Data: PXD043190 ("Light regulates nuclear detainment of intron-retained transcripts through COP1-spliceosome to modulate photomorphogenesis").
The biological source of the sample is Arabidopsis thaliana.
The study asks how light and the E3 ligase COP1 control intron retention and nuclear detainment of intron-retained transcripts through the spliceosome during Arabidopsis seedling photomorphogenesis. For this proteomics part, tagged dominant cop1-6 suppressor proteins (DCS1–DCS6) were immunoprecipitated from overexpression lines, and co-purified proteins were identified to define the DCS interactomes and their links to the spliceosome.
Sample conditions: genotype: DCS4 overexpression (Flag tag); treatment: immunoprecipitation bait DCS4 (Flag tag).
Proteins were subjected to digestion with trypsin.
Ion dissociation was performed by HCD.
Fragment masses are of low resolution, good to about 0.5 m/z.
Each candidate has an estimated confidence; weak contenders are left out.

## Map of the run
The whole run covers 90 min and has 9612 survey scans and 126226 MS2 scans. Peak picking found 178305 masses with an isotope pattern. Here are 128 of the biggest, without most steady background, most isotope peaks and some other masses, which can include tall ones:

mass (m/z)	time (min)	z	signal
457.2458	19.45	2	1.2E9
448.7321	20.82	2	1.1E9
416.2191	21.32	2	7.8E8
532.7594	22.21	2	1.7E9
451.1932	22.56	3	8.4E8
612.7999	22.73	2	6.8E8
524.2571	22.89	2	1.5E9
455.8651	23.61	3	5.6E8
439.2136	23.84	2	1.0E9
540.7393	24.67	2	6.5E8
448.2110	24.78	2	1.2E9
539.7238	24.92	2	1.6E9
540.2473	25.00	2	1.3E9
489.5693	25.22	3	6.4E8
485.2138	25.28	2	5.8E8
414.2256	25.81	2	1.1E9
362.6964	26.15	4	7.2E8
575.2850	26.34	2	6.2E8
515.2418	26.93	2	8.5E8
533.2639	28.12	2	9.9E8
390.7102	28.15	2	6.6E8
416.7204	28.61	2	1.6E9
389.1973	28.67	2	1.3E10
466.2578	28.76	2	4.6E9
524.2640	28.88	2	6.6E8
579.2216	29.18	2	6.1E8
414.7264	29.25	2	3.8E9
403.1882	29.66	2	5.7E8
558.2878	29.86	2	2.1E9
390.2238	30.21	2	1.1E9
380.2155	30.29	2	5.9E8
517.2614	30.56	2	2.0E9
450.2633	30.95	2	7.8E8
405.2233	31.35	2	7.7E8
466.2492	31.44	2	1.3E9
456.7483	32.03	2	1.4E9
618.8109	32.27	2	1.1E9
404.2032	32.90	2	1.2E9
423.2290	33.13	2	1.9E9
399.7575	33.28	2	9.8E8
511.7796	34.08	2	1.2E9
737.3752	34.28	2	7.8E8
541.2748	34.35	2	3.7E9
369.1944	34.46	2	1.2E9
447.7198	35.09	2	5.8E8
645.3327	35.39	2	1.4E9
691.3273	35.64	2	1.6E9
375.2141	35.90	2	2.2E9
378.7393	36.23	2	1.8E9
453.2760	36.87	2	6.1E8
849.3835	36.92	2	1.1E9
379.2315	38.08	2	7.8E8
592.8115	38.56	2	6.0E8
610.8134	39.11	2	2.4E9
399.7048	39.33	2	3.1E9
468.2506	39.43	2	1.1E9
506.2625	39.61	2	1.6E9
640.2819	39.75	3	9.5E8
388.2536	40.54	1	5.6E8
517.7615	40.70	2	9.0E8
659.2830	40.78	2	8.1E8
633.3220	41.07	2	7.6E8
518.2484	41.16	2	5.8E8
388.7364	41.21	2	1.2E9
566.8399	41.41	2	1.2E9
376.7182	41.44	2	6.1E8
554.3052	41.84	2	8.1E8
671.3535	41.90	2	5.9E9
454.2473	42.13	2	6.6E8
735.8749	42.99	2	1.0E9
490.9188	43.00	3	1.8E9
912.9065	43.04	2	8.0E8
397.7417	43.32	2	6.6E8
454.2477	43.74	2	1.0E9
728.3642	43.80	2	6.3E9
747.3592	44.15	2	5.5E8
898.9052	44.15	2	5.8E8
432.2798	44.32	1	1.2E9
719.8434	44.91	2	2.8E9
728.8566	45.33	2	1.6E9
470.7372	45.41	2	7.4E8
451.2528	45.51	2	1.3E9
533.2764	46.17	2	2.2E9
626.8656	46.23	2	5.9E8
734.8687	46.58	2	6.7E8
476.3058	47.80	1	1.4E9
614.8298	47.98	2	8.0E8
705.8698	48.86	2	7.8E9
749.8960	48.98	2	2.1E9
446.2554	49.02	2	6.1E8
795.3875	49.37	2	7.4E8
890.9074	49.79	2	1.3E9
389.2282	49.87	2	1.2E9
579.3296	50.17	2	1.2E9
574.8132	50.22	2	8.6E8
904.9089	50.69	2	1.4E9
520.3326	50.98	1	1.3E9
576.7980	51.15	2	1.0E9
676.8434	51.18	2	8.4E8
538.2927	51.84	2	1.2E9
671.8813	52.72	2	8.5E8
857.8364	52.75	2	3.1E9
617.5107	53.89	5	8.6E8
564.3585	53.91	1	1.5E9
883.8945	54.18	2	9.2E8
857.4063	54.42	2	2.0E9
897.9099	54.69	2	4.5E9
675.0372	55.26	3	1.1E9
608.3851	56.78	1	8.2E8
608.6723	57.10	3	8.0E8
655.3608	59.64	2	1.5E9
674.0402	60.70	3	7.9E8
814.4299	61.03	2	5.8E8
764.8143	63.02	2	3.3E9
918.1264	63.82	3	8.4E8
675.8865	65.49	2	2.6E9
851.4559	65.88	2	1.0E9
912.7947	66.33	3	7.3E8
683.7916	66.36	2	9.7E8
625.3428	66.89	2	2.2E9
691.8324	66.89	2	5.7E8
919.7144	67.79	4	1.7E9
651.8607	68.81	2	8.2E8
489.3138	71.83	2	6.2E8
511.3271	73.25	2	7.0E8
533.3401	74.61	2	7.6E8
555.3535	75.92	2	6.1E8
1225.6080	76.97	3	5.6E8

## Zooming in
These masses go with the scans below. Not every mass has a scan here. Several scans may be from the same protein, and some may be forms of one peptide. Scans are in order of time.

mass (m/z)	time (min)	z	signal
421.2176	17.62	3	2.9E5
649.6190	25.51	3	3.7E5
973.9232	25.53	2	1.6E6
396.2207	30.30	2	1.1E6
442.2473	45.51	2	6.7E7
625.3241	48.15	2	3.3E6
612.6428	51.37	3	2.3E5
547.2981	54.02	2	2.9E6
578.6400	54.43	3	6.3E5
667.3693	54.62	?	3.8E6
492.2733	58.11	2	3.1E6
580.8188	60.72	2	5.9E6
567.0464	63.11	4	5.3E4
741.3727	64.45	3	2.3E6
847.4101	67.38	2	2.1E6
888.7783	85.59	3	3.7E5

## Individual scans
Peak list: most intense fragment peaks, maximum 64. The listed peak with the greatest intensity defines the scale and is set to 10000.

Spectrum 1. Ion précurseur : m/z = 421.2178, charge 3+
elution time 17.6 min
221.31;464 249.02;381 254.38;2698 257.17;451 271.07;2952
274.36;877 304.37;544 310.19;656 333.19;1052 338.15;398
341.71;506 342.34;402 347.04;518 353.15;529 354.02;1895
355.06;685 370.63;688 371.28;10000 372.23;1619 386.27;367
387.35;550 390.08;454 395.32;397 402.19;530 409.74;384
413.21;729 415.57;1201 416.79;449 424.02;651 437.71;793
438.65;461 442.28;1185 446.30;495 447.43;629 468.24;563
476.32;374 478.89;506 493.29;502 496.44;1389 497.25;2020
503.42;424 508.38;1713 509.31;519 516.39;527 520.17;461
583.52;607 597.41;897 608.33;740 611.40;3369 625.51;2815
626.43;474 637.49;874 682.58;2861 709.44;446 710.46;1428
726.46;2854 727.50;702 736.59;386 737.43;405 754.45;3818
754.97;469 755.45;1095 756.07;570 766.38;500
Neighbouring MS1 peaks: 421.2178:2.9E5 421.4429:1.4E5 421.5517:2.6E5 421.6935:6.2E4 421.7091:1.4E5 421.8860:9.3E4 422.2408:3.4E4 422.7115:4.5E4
Candidate: NRPQEEHPVR (0.99)
From: Acireductone dioxygenase 4 (ARD4, Q8H185)
Assigned peaks: 274.36 = y2, 371.28 = y3, 508.38 = y4, 637.49 = y5, 271.07 = b2, 625.51 = b5, 754.45 = b6, 496.44 = b4 or y8 2+, 415.57 = precursor-H2O 3+, 372.23 = y3 iso1, 509.31 = y4 iso1, 626.43 = b5 iso1

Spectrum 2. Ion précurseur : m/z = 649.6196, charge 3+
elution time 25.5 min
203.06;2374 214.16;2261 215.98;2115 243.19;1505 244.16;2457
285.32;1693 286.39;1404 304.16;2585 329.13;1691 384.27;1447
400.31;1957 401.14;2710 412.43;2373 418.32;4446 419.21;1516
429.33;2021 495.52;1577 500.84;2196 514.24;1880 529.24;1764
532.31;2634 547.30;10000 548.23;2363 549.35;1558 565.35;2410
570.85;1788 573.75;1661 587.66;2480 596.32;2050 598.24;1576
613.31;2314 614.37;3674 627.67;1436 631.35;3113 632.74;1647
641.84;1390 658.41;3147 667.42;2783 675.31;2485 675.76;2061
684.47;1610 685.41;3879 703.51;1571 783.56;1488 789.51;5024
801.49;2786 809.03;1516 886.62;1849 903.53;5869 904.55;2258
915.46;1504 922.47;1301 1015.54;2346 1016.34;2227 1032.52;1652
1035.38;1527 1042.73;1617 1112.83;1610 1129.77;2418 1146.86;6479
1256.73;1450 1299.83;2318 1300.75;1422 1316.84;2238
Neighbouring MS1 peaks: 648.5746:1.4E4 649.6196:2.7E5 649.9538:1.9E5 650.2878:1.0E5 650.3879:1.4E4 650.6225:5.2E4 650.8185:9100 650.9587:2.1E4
Candidate: SDSGANVAVNENNQENER (0.99)
From: Nuclear transport factor 2 (NTF2) family protein with RNA binding (RRM-RBD-RNP motifs) domain-containing protein (At3g25150, F4J8X6)
Assigned peaks: 304.16 = y2, 418.32 = y3, 547.30 = y4, 675.31 = y5, 789.51 = y6, 903.53 = y7, 1032.52 = y8, 1146.86 = y9, 573.75 = y9 2+, 1316.84 = y11, 203.06 = b2, 532.31 = b6, 631.35 = b7, 801.49 = b9, 915.46 = b10, 1015.54 = y8-NH3, 329.13 = b4-H2O, 613.31 = b7-H2O, 684.47 = b8-H2O, 685.41 = b8-NH3, 400.31 = y3-H2O or b5-H2O, 614.37 = b7-NH3 or y10-H2O 2+, 658.41 = y5-NH3 or y11 2+, 419.21 = y3 iso1, 548.23 = y4 iso1, 904.55 = y7 iso1

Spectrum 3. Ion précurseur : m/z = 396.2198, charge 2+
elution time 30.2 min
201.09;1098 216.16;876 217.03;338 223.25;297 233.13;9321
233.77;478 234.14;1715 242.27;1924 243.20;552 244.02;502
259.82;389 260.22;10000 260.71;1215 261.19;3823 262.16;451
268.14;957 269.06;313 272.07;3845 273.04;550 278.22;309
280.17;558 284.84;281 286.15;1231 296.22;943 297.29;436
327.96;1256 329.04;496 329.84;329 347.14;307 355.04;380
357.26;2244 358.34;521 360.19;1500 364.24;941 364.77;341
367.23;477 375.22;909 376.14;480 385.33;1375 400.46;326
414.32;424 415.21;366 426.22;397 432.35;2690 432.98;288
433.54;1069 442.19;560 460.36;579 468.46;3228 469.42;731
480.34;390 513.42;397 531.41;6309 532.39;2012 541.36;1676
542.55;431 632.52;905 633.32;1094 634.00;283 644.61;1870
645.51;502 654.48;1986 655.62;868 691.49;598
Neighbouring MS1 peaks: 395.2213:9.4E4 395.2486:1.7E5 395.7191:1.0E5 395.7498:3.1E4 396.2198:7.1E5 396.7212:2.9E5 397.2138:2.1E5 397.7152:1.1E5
Candidate: M(+15.99)IVGDIK (0.99)
From: Actin-related protein 4 (ARP4, Q84M92)
Assigned peaks: 260.22 = y2, 375.22 = y3, 432.35 = y4, 531.41 = y5, 644.61 = y6, 360.19 = b3, 242.27 = y2-H2O, 357.26 = y3-H2O, 414.32 = y4-H2O, 513.42 = y5-H2O, 233.13 = a2

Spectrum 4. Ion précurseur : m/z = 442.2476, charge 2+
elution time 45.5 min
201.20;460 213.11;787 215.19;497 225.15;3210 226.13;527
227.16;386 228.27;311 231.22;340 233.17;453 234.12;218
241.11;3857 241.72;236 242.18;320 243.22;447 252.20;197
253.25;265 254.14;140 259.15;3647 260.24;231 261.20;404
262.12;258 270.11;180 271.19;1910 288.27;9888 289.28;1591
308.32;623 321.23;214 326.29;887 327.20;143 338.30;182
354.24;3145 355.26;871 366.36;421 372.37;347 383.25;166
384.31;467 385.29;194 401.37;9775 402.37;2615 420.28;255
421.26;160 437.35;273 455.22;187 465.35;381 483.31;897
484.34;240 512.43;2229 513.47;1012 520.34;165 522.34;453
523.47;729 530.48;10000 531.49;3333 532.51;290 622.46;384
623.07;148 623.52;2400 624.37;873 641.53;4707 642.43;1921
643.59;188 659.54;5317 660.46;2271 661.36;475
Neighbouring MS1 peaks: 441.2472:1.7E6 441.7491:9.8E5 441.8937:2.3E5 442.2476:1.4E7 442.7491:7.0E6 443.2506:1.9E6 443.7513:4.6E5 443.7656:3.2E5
Candidate: (-17.03)-QEIEILR (0.95)
From: Serine/threonine-protein kinase TIO (TIO, Q2QAV0)
Assigned peaks: 288.27 = y2, 401.37 = y3, 530.48 = y4, 241.11 = b2, 354.24 = b3, 483.31 = b4, 271.19 = y2-NH3, 384.31 = y3-NH3, 512.43 = y4-H2O, 465.35 = b4-H2O, 213.11 = a2, 326.29 = a3, 355.26 = b3 iso1, 402.37 = y3 iso1, 484.34 = b4 iso1, 513.47 = y4-H2O iso1, 531.49 = y4 iso1

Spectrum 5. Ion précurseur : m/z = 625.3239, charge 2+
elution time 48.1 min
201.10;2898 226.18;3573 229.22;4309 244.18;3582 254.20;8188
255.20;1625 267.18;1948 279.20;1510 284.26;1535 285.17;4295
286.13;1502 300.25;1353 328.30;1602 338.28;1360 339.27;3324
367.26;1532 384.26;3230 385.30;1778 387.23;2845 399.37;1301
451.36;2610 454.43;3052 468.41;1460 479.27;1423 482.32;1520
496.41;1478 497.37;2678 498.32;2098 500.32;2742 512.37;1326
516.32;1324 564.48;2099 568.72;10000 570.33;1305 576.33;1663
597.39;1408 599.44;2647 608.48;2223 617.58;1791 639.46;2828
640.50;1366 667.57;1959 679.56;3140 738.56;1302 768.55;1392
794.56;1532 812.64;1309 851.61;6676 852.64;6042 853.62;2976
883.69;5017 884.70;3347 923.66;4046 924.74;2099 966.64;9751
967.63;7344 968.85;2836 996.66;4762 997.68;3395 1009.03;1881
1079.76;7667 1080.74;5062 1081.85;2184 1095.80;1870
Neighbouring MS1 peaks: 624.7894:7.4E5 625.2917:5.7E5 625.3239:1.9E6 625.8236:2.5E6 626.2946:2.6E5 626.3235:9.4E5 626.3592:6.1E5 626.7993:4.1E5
Candidate: GPVIDEAALVEH (0.99)
From: Glycerate dehydrogenase HPR, peroxisomal (HPR, Q9C9W5)
Assigned peaks: 285.17 = y2, 384.26 = y3, 497.37 = y4, 639.46 = y6, 768.55 = y7, 883.69 = y8, 996.66 = y9, 1095.80 = y10, 254.20 = b3, 367.26 = b4, 482.32 = b5, 267.18 = y2-H2O, 479.27 = y4-H2O, 226.18 = a3, 640.50 = y6 iso1, 884.70 = y8 iso1, 997.68 = y9 iso1

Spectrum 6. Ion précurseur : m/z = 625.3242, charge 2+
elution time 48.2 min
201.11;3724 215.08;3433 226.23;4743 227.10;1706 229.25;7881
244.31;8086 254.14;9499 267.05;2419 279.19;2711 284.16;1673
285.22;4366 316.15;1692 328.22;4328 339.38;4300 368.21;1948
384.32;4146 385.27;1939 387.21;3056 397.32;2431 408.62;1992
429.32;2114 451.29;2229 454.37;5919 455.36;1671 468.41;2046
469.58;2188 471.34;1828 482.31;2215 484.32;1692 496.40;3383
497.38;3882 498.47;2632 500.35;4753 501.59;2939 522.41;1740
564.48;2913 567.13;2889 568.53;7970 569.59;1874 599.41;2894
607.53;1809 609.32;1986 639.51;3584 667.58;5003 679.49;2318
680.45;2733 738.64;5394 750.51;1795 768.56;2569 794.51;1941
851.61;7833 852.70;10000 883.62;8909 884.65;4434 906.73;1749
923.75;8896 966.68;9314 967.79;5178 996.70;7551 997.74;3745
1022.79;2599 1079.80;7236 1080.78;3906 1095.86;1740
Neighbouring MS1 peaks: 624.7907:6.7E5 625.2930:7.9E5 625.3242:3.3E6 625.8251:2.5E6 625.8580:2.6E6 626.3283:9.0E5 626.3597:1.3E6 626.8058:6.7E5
The same precursor as scan 5 and at about the same time. The peaks in common include that scan's y2, y3, y4, y6, y7, y8, y9 and y10.
Candidate: GPVIDEAALVEH (0.99)
From: Glycerate dehydrogenase HPR, peroxisomal (HPR, Q9C9W5)
Assigned peaks: 285.22 = y2, 384.32 = y3, 497.38 = y4, 568.53 = y5, 639.51 = y6, 768.56 = y7, 883.62 = y8, 996.70 = y9, 1095.86 = y10, 254.14 = b3, 482.31 = b5, 750.51 = y7-H2O, 226.23 = a3, 569.59 = y5 iso1, 884.65 = y8 iso1, 997.74 = y9 iso1

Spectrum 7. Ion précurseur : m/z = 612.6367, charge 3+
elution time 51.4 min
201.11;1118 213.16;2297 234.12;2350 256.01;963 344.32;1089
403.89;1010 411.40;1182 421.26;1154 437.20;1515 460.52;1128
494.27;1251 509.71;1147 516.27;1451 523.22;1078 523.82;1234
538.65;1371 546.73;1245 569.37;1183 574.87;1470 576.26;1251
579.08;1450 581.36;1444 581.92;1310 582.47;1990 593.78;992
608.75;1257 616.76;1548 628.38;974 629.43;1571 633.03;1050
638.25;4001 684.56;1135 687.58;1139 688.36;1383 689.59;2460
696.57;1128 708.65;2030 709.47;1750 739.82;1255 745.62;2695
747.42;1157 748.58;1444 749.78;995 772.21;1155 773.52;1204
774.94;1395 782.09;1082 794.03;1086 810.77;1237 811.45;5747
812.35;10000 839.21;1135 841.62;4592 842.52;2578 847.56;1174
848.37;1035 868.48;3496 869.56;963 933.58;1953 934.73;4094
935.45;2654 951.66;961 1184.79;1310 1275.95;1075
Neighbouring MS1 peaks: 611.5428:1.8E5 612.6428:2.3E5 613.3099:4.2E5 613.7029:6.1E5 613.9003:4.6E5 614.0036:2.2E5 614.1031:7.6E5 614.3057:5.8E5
Candidate: VMKEN(+0.98)AAPM(+15.99)SASRTPTK (0.55); GTDM(+15.99)PSPHGVPIDLLDR (0.15)
From: Nuclear transport factor 2 (NTF2) family protein with RNA binding (RRM-RBD-RNP motifs) domain-containing protein (At3g25150, F4J8X6), if the peptide is right
Assigned peaks (best match): 689.59 = y6, 847.56 = y8, 546.73 = y10 2+, 581.92 = y11 2+, 739.82 = y14 2+, 868.48 = y16 2+, 745.62 = b7, 213.16 = b2-H2O

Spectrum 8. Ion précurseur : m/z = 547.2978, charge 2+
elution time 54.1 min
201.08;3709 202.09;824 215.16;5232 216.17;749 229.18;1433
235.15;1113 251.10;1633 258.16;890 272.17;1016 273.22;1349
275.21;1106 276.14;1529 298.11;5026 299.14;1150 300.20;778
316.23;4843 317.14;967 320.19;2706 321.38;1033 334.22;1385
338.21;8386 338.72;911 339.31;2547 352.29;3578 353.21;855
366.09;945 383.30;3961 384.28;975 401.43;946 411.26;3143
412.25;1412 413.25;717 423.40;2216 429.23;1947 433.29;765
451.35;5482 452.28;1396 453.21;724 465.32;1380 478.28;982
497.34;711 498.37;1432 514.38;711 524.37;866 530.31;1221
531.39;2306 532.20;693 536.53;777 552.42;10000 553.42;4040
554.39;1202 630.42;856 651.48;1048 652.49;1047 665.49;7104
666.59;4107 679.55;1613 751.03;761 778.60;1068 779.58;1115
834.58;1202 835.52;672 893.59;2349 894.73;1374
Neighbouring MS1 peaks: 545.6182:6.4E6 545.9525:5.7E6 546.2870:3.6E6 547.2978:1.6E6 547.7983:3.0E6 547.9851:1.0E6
Candidate: EADLISLHPV (0.99)
From: Glycerate dehydrogenase HPR, peroxisomal (HPR, Q9C9W5)
Assigned peaks: 215.16 = y2, 352.29 = y3, 465.32 = y4, 552.42 = y5, 665.49 = y6, 778.60 = y7, 893.59 = y8, 201.08 = b2, 316.23 = b3, 429.23 = b4, 334.22 = y3-H2O, 298.11 = b3-H2O, 411.26 = b4-H2O, 524.37 = b5-H2O, 514.38 = a5, 353.21 = y3 iso1, 553.42 = y5 iso1, 894.73 = y8 iso1

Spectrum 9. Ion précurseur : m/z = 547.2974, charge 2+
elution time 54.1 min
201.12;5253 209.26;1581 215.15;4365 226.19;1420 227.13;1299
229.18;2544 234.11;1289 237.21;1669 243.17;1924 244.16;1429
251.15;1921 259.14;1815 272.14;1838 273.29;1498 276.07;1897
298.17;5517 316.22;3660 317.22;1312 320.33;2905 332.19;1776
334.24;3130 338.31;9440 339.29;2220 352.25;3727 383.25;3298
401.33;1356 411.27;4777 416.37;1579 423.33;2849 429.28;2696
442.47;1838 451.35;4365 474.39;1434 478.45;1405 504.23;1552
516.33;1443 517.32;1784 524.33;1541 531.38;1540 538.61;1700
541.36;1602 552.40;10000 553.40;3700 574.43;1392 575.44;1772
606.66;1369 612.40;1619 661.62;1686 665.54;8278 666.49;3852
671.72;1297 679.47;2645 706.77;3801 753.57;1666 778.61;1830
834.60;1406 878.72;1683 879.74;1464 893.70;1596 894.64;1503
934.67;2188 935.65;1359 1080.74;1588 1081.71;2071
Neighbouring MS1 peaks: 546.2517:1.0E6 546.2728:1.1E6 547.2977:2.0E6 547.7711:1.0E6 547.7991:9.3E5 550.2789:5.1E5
Same precursor as scan 8 and at about the same time. The peaks in common include scan 8's b3, b4, y2, y3, y5, y6, y7 and y8.
Candidate: EADLISLHPV (0.99)
From: Glycerate dehydrogenase HPR, peroxisomal (HPR, Q9C9W5)
Assigned peaks: 215.15 = y2, 352.25 = y3, 552.40 = y5, 665.54 = y6, 778.61 = y7, 893.70 = y8, 201.12 = b2, 316.22 = b3, 429.28 = b4, 334.24 = y3-H2O, 298.17 = b3-H2O, 411.27 = b4-H2O, 524.33 = b5-H2O, 401.33 = a4, 538.61 = precursor-H2O 2+, 553.40 = y5 iso1, 666.49 = y6 iso1

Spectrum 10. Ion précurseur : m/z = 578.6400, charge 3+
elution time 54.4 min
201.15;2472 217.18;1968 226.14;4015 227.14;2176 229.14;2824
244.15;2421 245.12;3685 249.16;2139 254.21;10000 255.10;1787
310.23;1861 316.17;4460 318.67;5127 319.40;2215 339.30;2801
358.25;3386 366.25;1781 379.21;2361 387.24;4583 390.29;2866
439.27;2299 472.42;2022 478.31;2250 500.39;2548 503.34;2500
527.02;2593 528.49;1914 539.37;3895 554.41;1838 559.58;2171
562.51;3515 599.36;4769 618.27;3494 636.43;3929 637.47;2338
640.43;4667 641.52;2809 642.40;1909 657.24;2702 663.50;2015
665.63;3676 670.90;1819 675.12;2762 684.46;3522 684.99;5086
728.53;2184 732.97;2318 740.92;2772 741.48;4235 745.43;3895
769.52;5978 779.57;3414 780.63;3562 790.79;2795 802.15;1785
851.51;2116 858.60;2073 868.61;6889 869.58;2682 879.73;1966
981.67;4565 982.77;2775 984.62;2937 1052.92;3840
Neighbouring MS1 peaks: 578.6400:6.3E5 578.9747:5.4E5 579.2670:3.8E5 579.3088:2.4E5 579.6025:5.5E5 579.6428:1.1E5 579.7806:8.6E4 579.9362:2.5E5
Relative to scan 6, this peptide measures about 484.26 Da heavier. Recurring here: scan 6's b3. Moved by the same mass: scan 6's y2 to 769.52 (y6 here), y3 to 868.61 (y7 here), y4 to 981.67 (y8 here).
Candidate: GPVIDEAALVEHLKEN (0.99)
From: Glycerate dehydrogenase HPR, peroxisomal (HPR, Q9C9W5)
Assigned peaks: 390.29 = y3, 503.34 = y4, 640.43 = y5, 769.52 = y6, 868.61 = y7, 981.67 = y8, 527.02 = y9 2+, 562.51 = y10 2+, 684.46 = y12 2+, 740.92 = y13 2+, 790.79 = y14 2+, 254.21 = b3, 851.51 = y7-NH3, 339.30 = a4, 869.58 = y7 iso1, 982.77 = y8 iso1

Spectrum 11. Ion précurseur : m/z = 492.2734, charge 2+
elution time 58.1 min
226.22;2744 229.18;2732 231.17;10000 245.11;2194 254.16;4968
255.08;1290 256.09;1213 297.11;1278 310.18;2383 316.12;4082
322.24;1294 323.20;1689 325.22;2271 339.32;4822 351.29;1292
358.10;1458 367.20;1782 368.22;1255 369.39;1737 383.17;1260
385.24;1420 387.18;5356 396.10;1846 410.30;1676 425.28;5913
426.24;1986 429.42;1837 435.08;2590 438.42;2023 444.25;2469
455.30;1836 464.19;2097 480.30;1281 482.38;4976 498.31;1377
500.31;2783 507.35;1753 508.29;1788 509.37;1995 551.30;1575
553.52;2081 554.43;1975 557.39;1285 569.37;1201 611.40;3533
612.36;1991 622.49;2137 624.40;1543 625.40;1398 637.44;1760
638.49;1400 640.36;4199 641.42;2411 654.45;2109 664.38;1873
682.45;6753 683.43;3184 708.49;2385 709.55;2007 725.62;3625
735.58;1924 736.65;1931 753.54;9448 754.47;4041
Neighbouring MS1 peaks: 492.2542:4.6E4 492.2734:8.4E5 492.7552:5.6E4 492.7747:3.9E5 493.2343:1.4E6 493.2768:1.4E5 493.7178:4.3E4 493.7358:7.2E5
Compared with scan 5, the neutral mass is about 266.10 Da lighter. The peaks in common include scan 5's b3, b4 and b5. Moved by the same mass: scan 5's y4 to 231.17 (y2 here).
Candidate: GPVIDEAALV (0.98)
From: Glycerate dehydrogenase HPR, peroxisomal (HPR, Q9C9W5)
Assigned peaks: 231.17 = y2, 254.16 = b3, 367.20 = b4, 482.38 = b5, 611.40 = b6, 682.45 = b7, 753.54 = b8, 664.38 = b7-H2O, 226.22 = a3, 683.43 = b7 iso1, 754.47 = b8 iso1

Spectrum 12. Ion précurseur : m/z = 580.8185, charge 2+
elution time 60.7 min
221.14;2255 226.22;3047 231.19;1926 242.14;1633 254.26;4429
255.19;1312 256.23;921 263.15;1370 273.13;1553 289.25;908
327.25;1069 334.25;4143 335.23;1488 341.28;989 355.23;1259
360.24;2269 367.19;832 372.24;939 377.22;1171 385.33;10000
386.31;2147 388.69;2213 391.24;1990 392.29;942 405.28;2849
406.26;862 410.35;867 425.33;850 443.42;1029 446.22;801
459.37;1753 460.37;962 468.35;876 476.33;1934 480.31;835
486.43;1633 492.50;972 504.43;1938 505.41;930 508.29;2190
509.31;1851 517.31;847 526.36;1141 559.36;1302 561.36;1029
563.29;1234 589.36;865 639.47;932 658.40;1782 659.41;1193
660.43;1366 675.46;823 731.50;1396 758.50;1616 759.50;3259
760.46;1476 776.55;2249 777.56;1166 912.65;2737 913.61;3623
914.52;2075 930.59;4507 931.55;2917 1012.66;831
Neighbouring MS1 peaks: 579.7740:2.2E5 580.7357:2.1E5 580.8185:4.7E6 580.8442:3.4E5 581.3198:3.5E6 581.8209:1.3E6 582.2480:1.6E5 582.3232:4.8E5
Candidate: YGIAVGNTPGVL (0.99)
From: Glycerate dehydrogenase HPR, peroxisomal (HPR, Q9C9W5)
Assigned peaks: 231.19 = y2, 385.33 = y4, 221.14 = b2, 334.25 = b3, 405.28 = b4, 504.43 = b5, 561.36 = b6, 675.46 = b7, 776.55 = b8, 930.59 = b10, 468.35 = y5-H2O, 658.40 = b7-NH3, 758.50 = b8-H2O, 377.22 = a4, 476.33 = a5, 486.43 = y5 or b5-H2O, 386.31 = y4 iso1, 406.26 = b4 iso1, 777.56 = b8 iso1, 931.55 = b10 iso1

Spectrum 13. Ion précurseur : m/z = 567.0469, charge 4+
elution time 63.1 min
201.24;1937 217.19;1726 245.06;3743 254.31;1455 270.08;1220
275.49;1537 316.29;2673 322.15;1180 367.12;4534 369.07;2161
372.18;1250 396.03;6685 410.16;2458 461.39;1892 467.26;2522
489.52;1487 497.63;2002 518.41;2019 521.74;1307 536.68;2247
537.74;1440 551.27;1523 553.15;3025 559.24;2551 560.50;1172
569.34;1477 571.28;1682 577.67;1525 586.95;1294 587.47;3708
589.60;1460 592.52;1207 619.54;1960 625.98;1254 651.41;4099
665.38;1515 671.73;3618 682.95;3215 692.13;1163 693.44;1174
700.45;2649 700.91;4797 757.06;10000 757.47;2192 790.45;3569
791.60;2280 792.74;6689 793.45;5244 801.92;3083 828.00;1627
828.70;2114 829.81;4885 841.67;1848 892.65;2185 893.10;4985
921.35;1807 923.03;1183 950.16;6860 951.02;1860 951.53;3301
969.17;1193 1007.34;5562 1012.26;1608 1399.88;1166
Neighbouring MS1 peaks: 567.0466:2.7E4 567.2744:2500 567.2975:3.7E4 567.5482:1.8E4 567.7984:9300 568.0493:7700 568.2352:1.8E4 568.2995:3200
Relative to scan 10, the neutral mass is about 531.26 Da heavier. Shared peaks include that scan's b3. Shifted by that mass, divided by the ion's charge: that scan's y3 to 921.35 (y7 here), y7 to 1399.88 (y11 here), y9 2+ to 792.74 (y13 2+ here), y10 2+ to 828.00 (y14 2+ here), y12 2+ to 950.16 (y16 2+ here).
Candidate: GPVIDEAALVEHLKENPMFR (0.99)
From: Glycerate dehydrogenase HPR, peroxisomal (HPR, Q9C9W5)
Assigned peaks: 322.15 = y2, 793.45 = y6, 921.35 = y7, 1399.88 = y11, 700.45 = y11 2+, 757.06 = y12 2+, 792.74 = y13 2+, 828.00 = y14 2+, 892.65 = y15 2+, 950.16 = y16 2+, 671.73 = y17 3+, 254.31 = b3, 367.12 = b4, 801.92 = b15 2+, 461.39 = y7 2+ or y11-H2O 3+

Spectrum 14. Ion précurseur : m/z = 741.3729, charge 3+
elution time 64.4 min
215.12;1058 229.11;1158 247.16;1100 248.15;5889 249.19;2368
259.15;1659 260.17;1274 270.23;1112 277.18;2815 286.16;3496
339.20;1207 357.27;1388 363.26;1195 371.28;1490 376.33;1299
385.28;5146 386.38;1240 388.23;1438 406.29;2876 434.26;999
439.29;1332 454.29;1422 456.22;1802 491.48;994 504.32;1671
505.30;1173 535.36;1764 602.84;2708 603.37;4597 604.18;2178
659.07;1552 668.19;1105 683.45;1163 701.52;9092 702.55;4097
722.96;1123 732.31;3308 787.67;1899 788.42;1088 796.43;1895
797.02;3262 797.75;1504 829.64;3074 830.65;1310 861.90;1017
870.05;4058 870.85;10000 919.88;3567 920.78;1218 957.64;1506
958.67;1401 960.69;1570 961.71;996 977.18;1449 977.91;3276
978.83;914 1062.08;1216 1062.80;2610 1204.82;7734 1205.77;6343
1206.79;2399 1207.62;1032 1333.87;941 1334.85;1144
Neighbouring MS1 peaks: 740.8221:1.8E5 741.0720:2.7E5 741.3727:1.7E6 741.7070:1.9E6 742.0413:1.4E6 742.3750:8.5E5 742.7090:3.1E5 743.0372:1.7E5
Candidate: VGLDVFEEEPFMKPGLADTK (0.99)
From: Glycerate dehydrogenase HPR, peroxisomal (HPR, Q9C9W5)
Assigned peaks: 248.15 = y2, 363.26 = y3, 434.26 = y4, 701.52 = y7, 829.64 = y8, 960.69 = y9, 1204.82 = y11, 602.84 = y11 2+, 1333.87 = y12, 732.31 = y13 2+, 796.43 = y14 2+, 870.05 = y15 2+, 919.88 = y16 2+, 977.18 = y17 2+, 1062.08 = y19 2+, 270.23 = b3, 385.28 = b4, 357.27 = a4, 386.38 = b4 iso1, 702.55 = y7 iso1, 830.65 = y8 iso1, 961.71 = y9 iso1, 1205.77 = y11 iso1

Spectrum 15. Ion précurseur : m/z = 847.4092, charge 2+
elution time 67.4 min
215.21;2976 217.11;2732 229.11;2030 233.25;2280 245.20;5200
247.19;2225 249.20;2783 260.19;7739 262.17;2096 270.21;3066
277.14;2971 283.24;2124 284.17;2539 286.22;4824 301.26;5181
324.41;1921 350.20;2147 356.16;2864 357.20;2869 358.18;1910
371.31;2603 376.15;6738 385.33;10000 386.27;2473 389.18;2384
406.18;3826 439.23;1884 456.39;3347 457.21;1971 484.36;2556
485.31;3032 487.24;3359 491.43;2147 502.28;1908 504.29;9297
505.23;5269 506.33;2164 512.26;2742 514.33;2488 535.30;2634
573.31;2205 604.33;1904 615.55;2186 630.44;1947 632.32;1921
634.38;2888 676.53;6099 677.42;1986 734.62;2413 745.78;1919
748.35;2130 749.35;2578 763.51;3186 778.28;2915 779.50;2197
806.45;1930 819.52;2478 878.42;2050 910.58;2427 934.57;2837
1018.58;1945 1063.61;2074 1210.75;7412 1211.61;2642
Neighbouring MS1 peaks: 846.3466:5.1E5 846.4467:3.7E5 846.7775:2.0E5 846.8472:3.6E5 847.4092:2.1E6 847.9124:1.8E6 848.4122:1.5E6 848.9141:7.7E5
Against scan 14, this peptide measures about 528.29 Da lighter. Shared peaks include that scan's b3 and b4. Moved by the same mass: scan 14's y8 to 301.26 (y3 here), y11 to 676.53 (y6 here).
Candidate: VGLDVFEEEPFMKPG (0.99)
From: Glycerate dehydrogenase HPR, peroxisomal (HPR, Q9C9W5)
Assigned peaks: 301.26 = y3, 676.53 = y6, 934.57 = y8, 1063.61 = y9, 1210.75 = y10, 270.21 = b3, 385.33 = b4, 484.36 = b5, 1018.58 = b9, 283.24 = y3-H2O, 357.20 = a4, 456.39 = a5, 386.27 = b4 iso1, 677.42 = y6 iso1, 1211.61 = y10 iso1

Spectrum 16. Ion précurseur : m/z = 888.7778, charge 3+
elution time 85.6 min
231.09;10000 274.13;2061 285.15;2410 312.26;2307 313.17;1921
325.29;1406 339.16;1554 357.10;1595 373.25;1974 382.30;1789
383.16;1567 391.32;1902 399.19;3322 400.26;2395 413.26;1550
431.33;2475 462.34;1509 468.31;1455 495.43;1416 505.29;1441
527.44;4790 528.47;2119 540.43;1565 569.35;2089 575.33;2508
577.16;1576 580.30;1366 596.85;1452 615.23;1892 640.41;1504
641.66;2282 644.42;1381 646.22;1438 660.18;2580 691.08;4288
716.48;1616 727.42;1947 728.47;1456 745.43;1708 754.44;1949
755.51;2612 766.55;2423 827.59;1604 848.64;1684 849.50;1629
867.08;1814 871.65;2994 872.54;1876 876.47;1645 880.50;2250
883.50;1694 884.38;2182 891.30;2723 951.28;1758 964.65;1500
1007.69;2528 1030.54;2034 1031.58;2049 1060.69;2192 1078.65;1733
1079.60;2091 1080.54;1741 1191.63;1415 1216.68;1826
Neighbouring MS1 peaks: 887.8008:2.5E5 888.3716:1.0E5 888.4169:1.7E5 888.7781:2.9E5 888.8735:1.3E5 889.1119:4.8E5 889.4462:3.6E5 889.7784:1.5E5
Candidate: AAGLSLTMFDAIVSADAFENLKPAPD (0.99)
From: Protein SUPPRESSOR OF QUENCHING 1, chloroplastic (SOQ1, Q8VZ10)
Assigned peaks: 231.09 = y2, 399.19 = y4, 527.44 = y5, 640.41 = y6, 754.44 = y7, 883.50 = y8, 1030.54 = y9, 1216.68 = y11, 644.42 = y12 2+, 745.43 = b8, 1078.65 = b11, 1191.63 = b12, 727.42 = b8-H2O, 528.47 = y5 iso1

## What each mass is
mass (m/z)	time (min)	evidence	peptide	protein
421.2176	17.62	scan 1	NRPQEEHPVR	ARD4
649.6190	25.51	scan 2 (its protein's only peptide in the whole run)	SDSGANVAVNENNQENER	Nuclear transport factor 2 (NTF2) family protein with RNA binding (RRM-RBD-RNP motifs) domain-containing protein (F4J8X6) (rests on one peptide)
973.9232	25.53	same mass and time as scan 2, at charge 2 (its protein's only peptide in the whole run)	SDSGANVAVNENNQENER	Nuclear transport factor 2 (NTF2) family protein with RNA binding (RRM-RBD-RNP motifs) domain-containing protein (F4J8X6) (rests on one peptide)
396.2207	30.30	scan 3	M(+15.99)IVGDIK	ARP4
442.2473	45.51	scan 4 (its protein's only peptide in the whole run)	(-17.03)-QEIEILR	TIO (rests on one peptide)
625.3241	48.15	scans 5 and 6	GPVIDEAALVEH	HPR
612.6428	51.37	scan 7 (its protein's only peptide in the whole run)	VMKEN(+0.98)AAPM(+15.99)SASRTPTK (uncertain)	Nuclear transport factor 2 (NTF2) family protein with RNA binding (RRM-RBD-RNP motifs) domain-containing protein (F4J8X6), if the peptide is right (rests on one peptide)
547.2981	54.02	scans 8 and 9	EADLISLHPV	HPR
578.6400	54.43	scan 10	GPVIDEAALVEHLKEN	HPR
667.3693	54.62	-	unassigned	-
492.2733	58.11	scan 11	GPVIDEAALV	HPR
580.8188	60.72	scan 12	YGIAVGNTPGVL	HPR
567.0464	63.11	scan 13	GPVIDEAALVEHLKENPMFR	HPR
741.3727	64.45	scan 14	VGLDVFEEEPFMKPGLADTK	HPR
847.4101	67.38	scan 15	VGLDVFEEEPFMKPG	HPR
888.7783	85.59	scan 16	AAGLSLTMFDAIVSADAFENLKPAPD	SOQ1

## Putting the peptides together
- Scans 5, 6, 8, 9, 10, 11, 12, 13, 14 and 15: 8 peptides of Glycerate dehydrogenase HPR, peroxisomal (HPR, Q9C9W5). These scans cover residues 108-119, 236-245 and 274-313 of its 386 residues.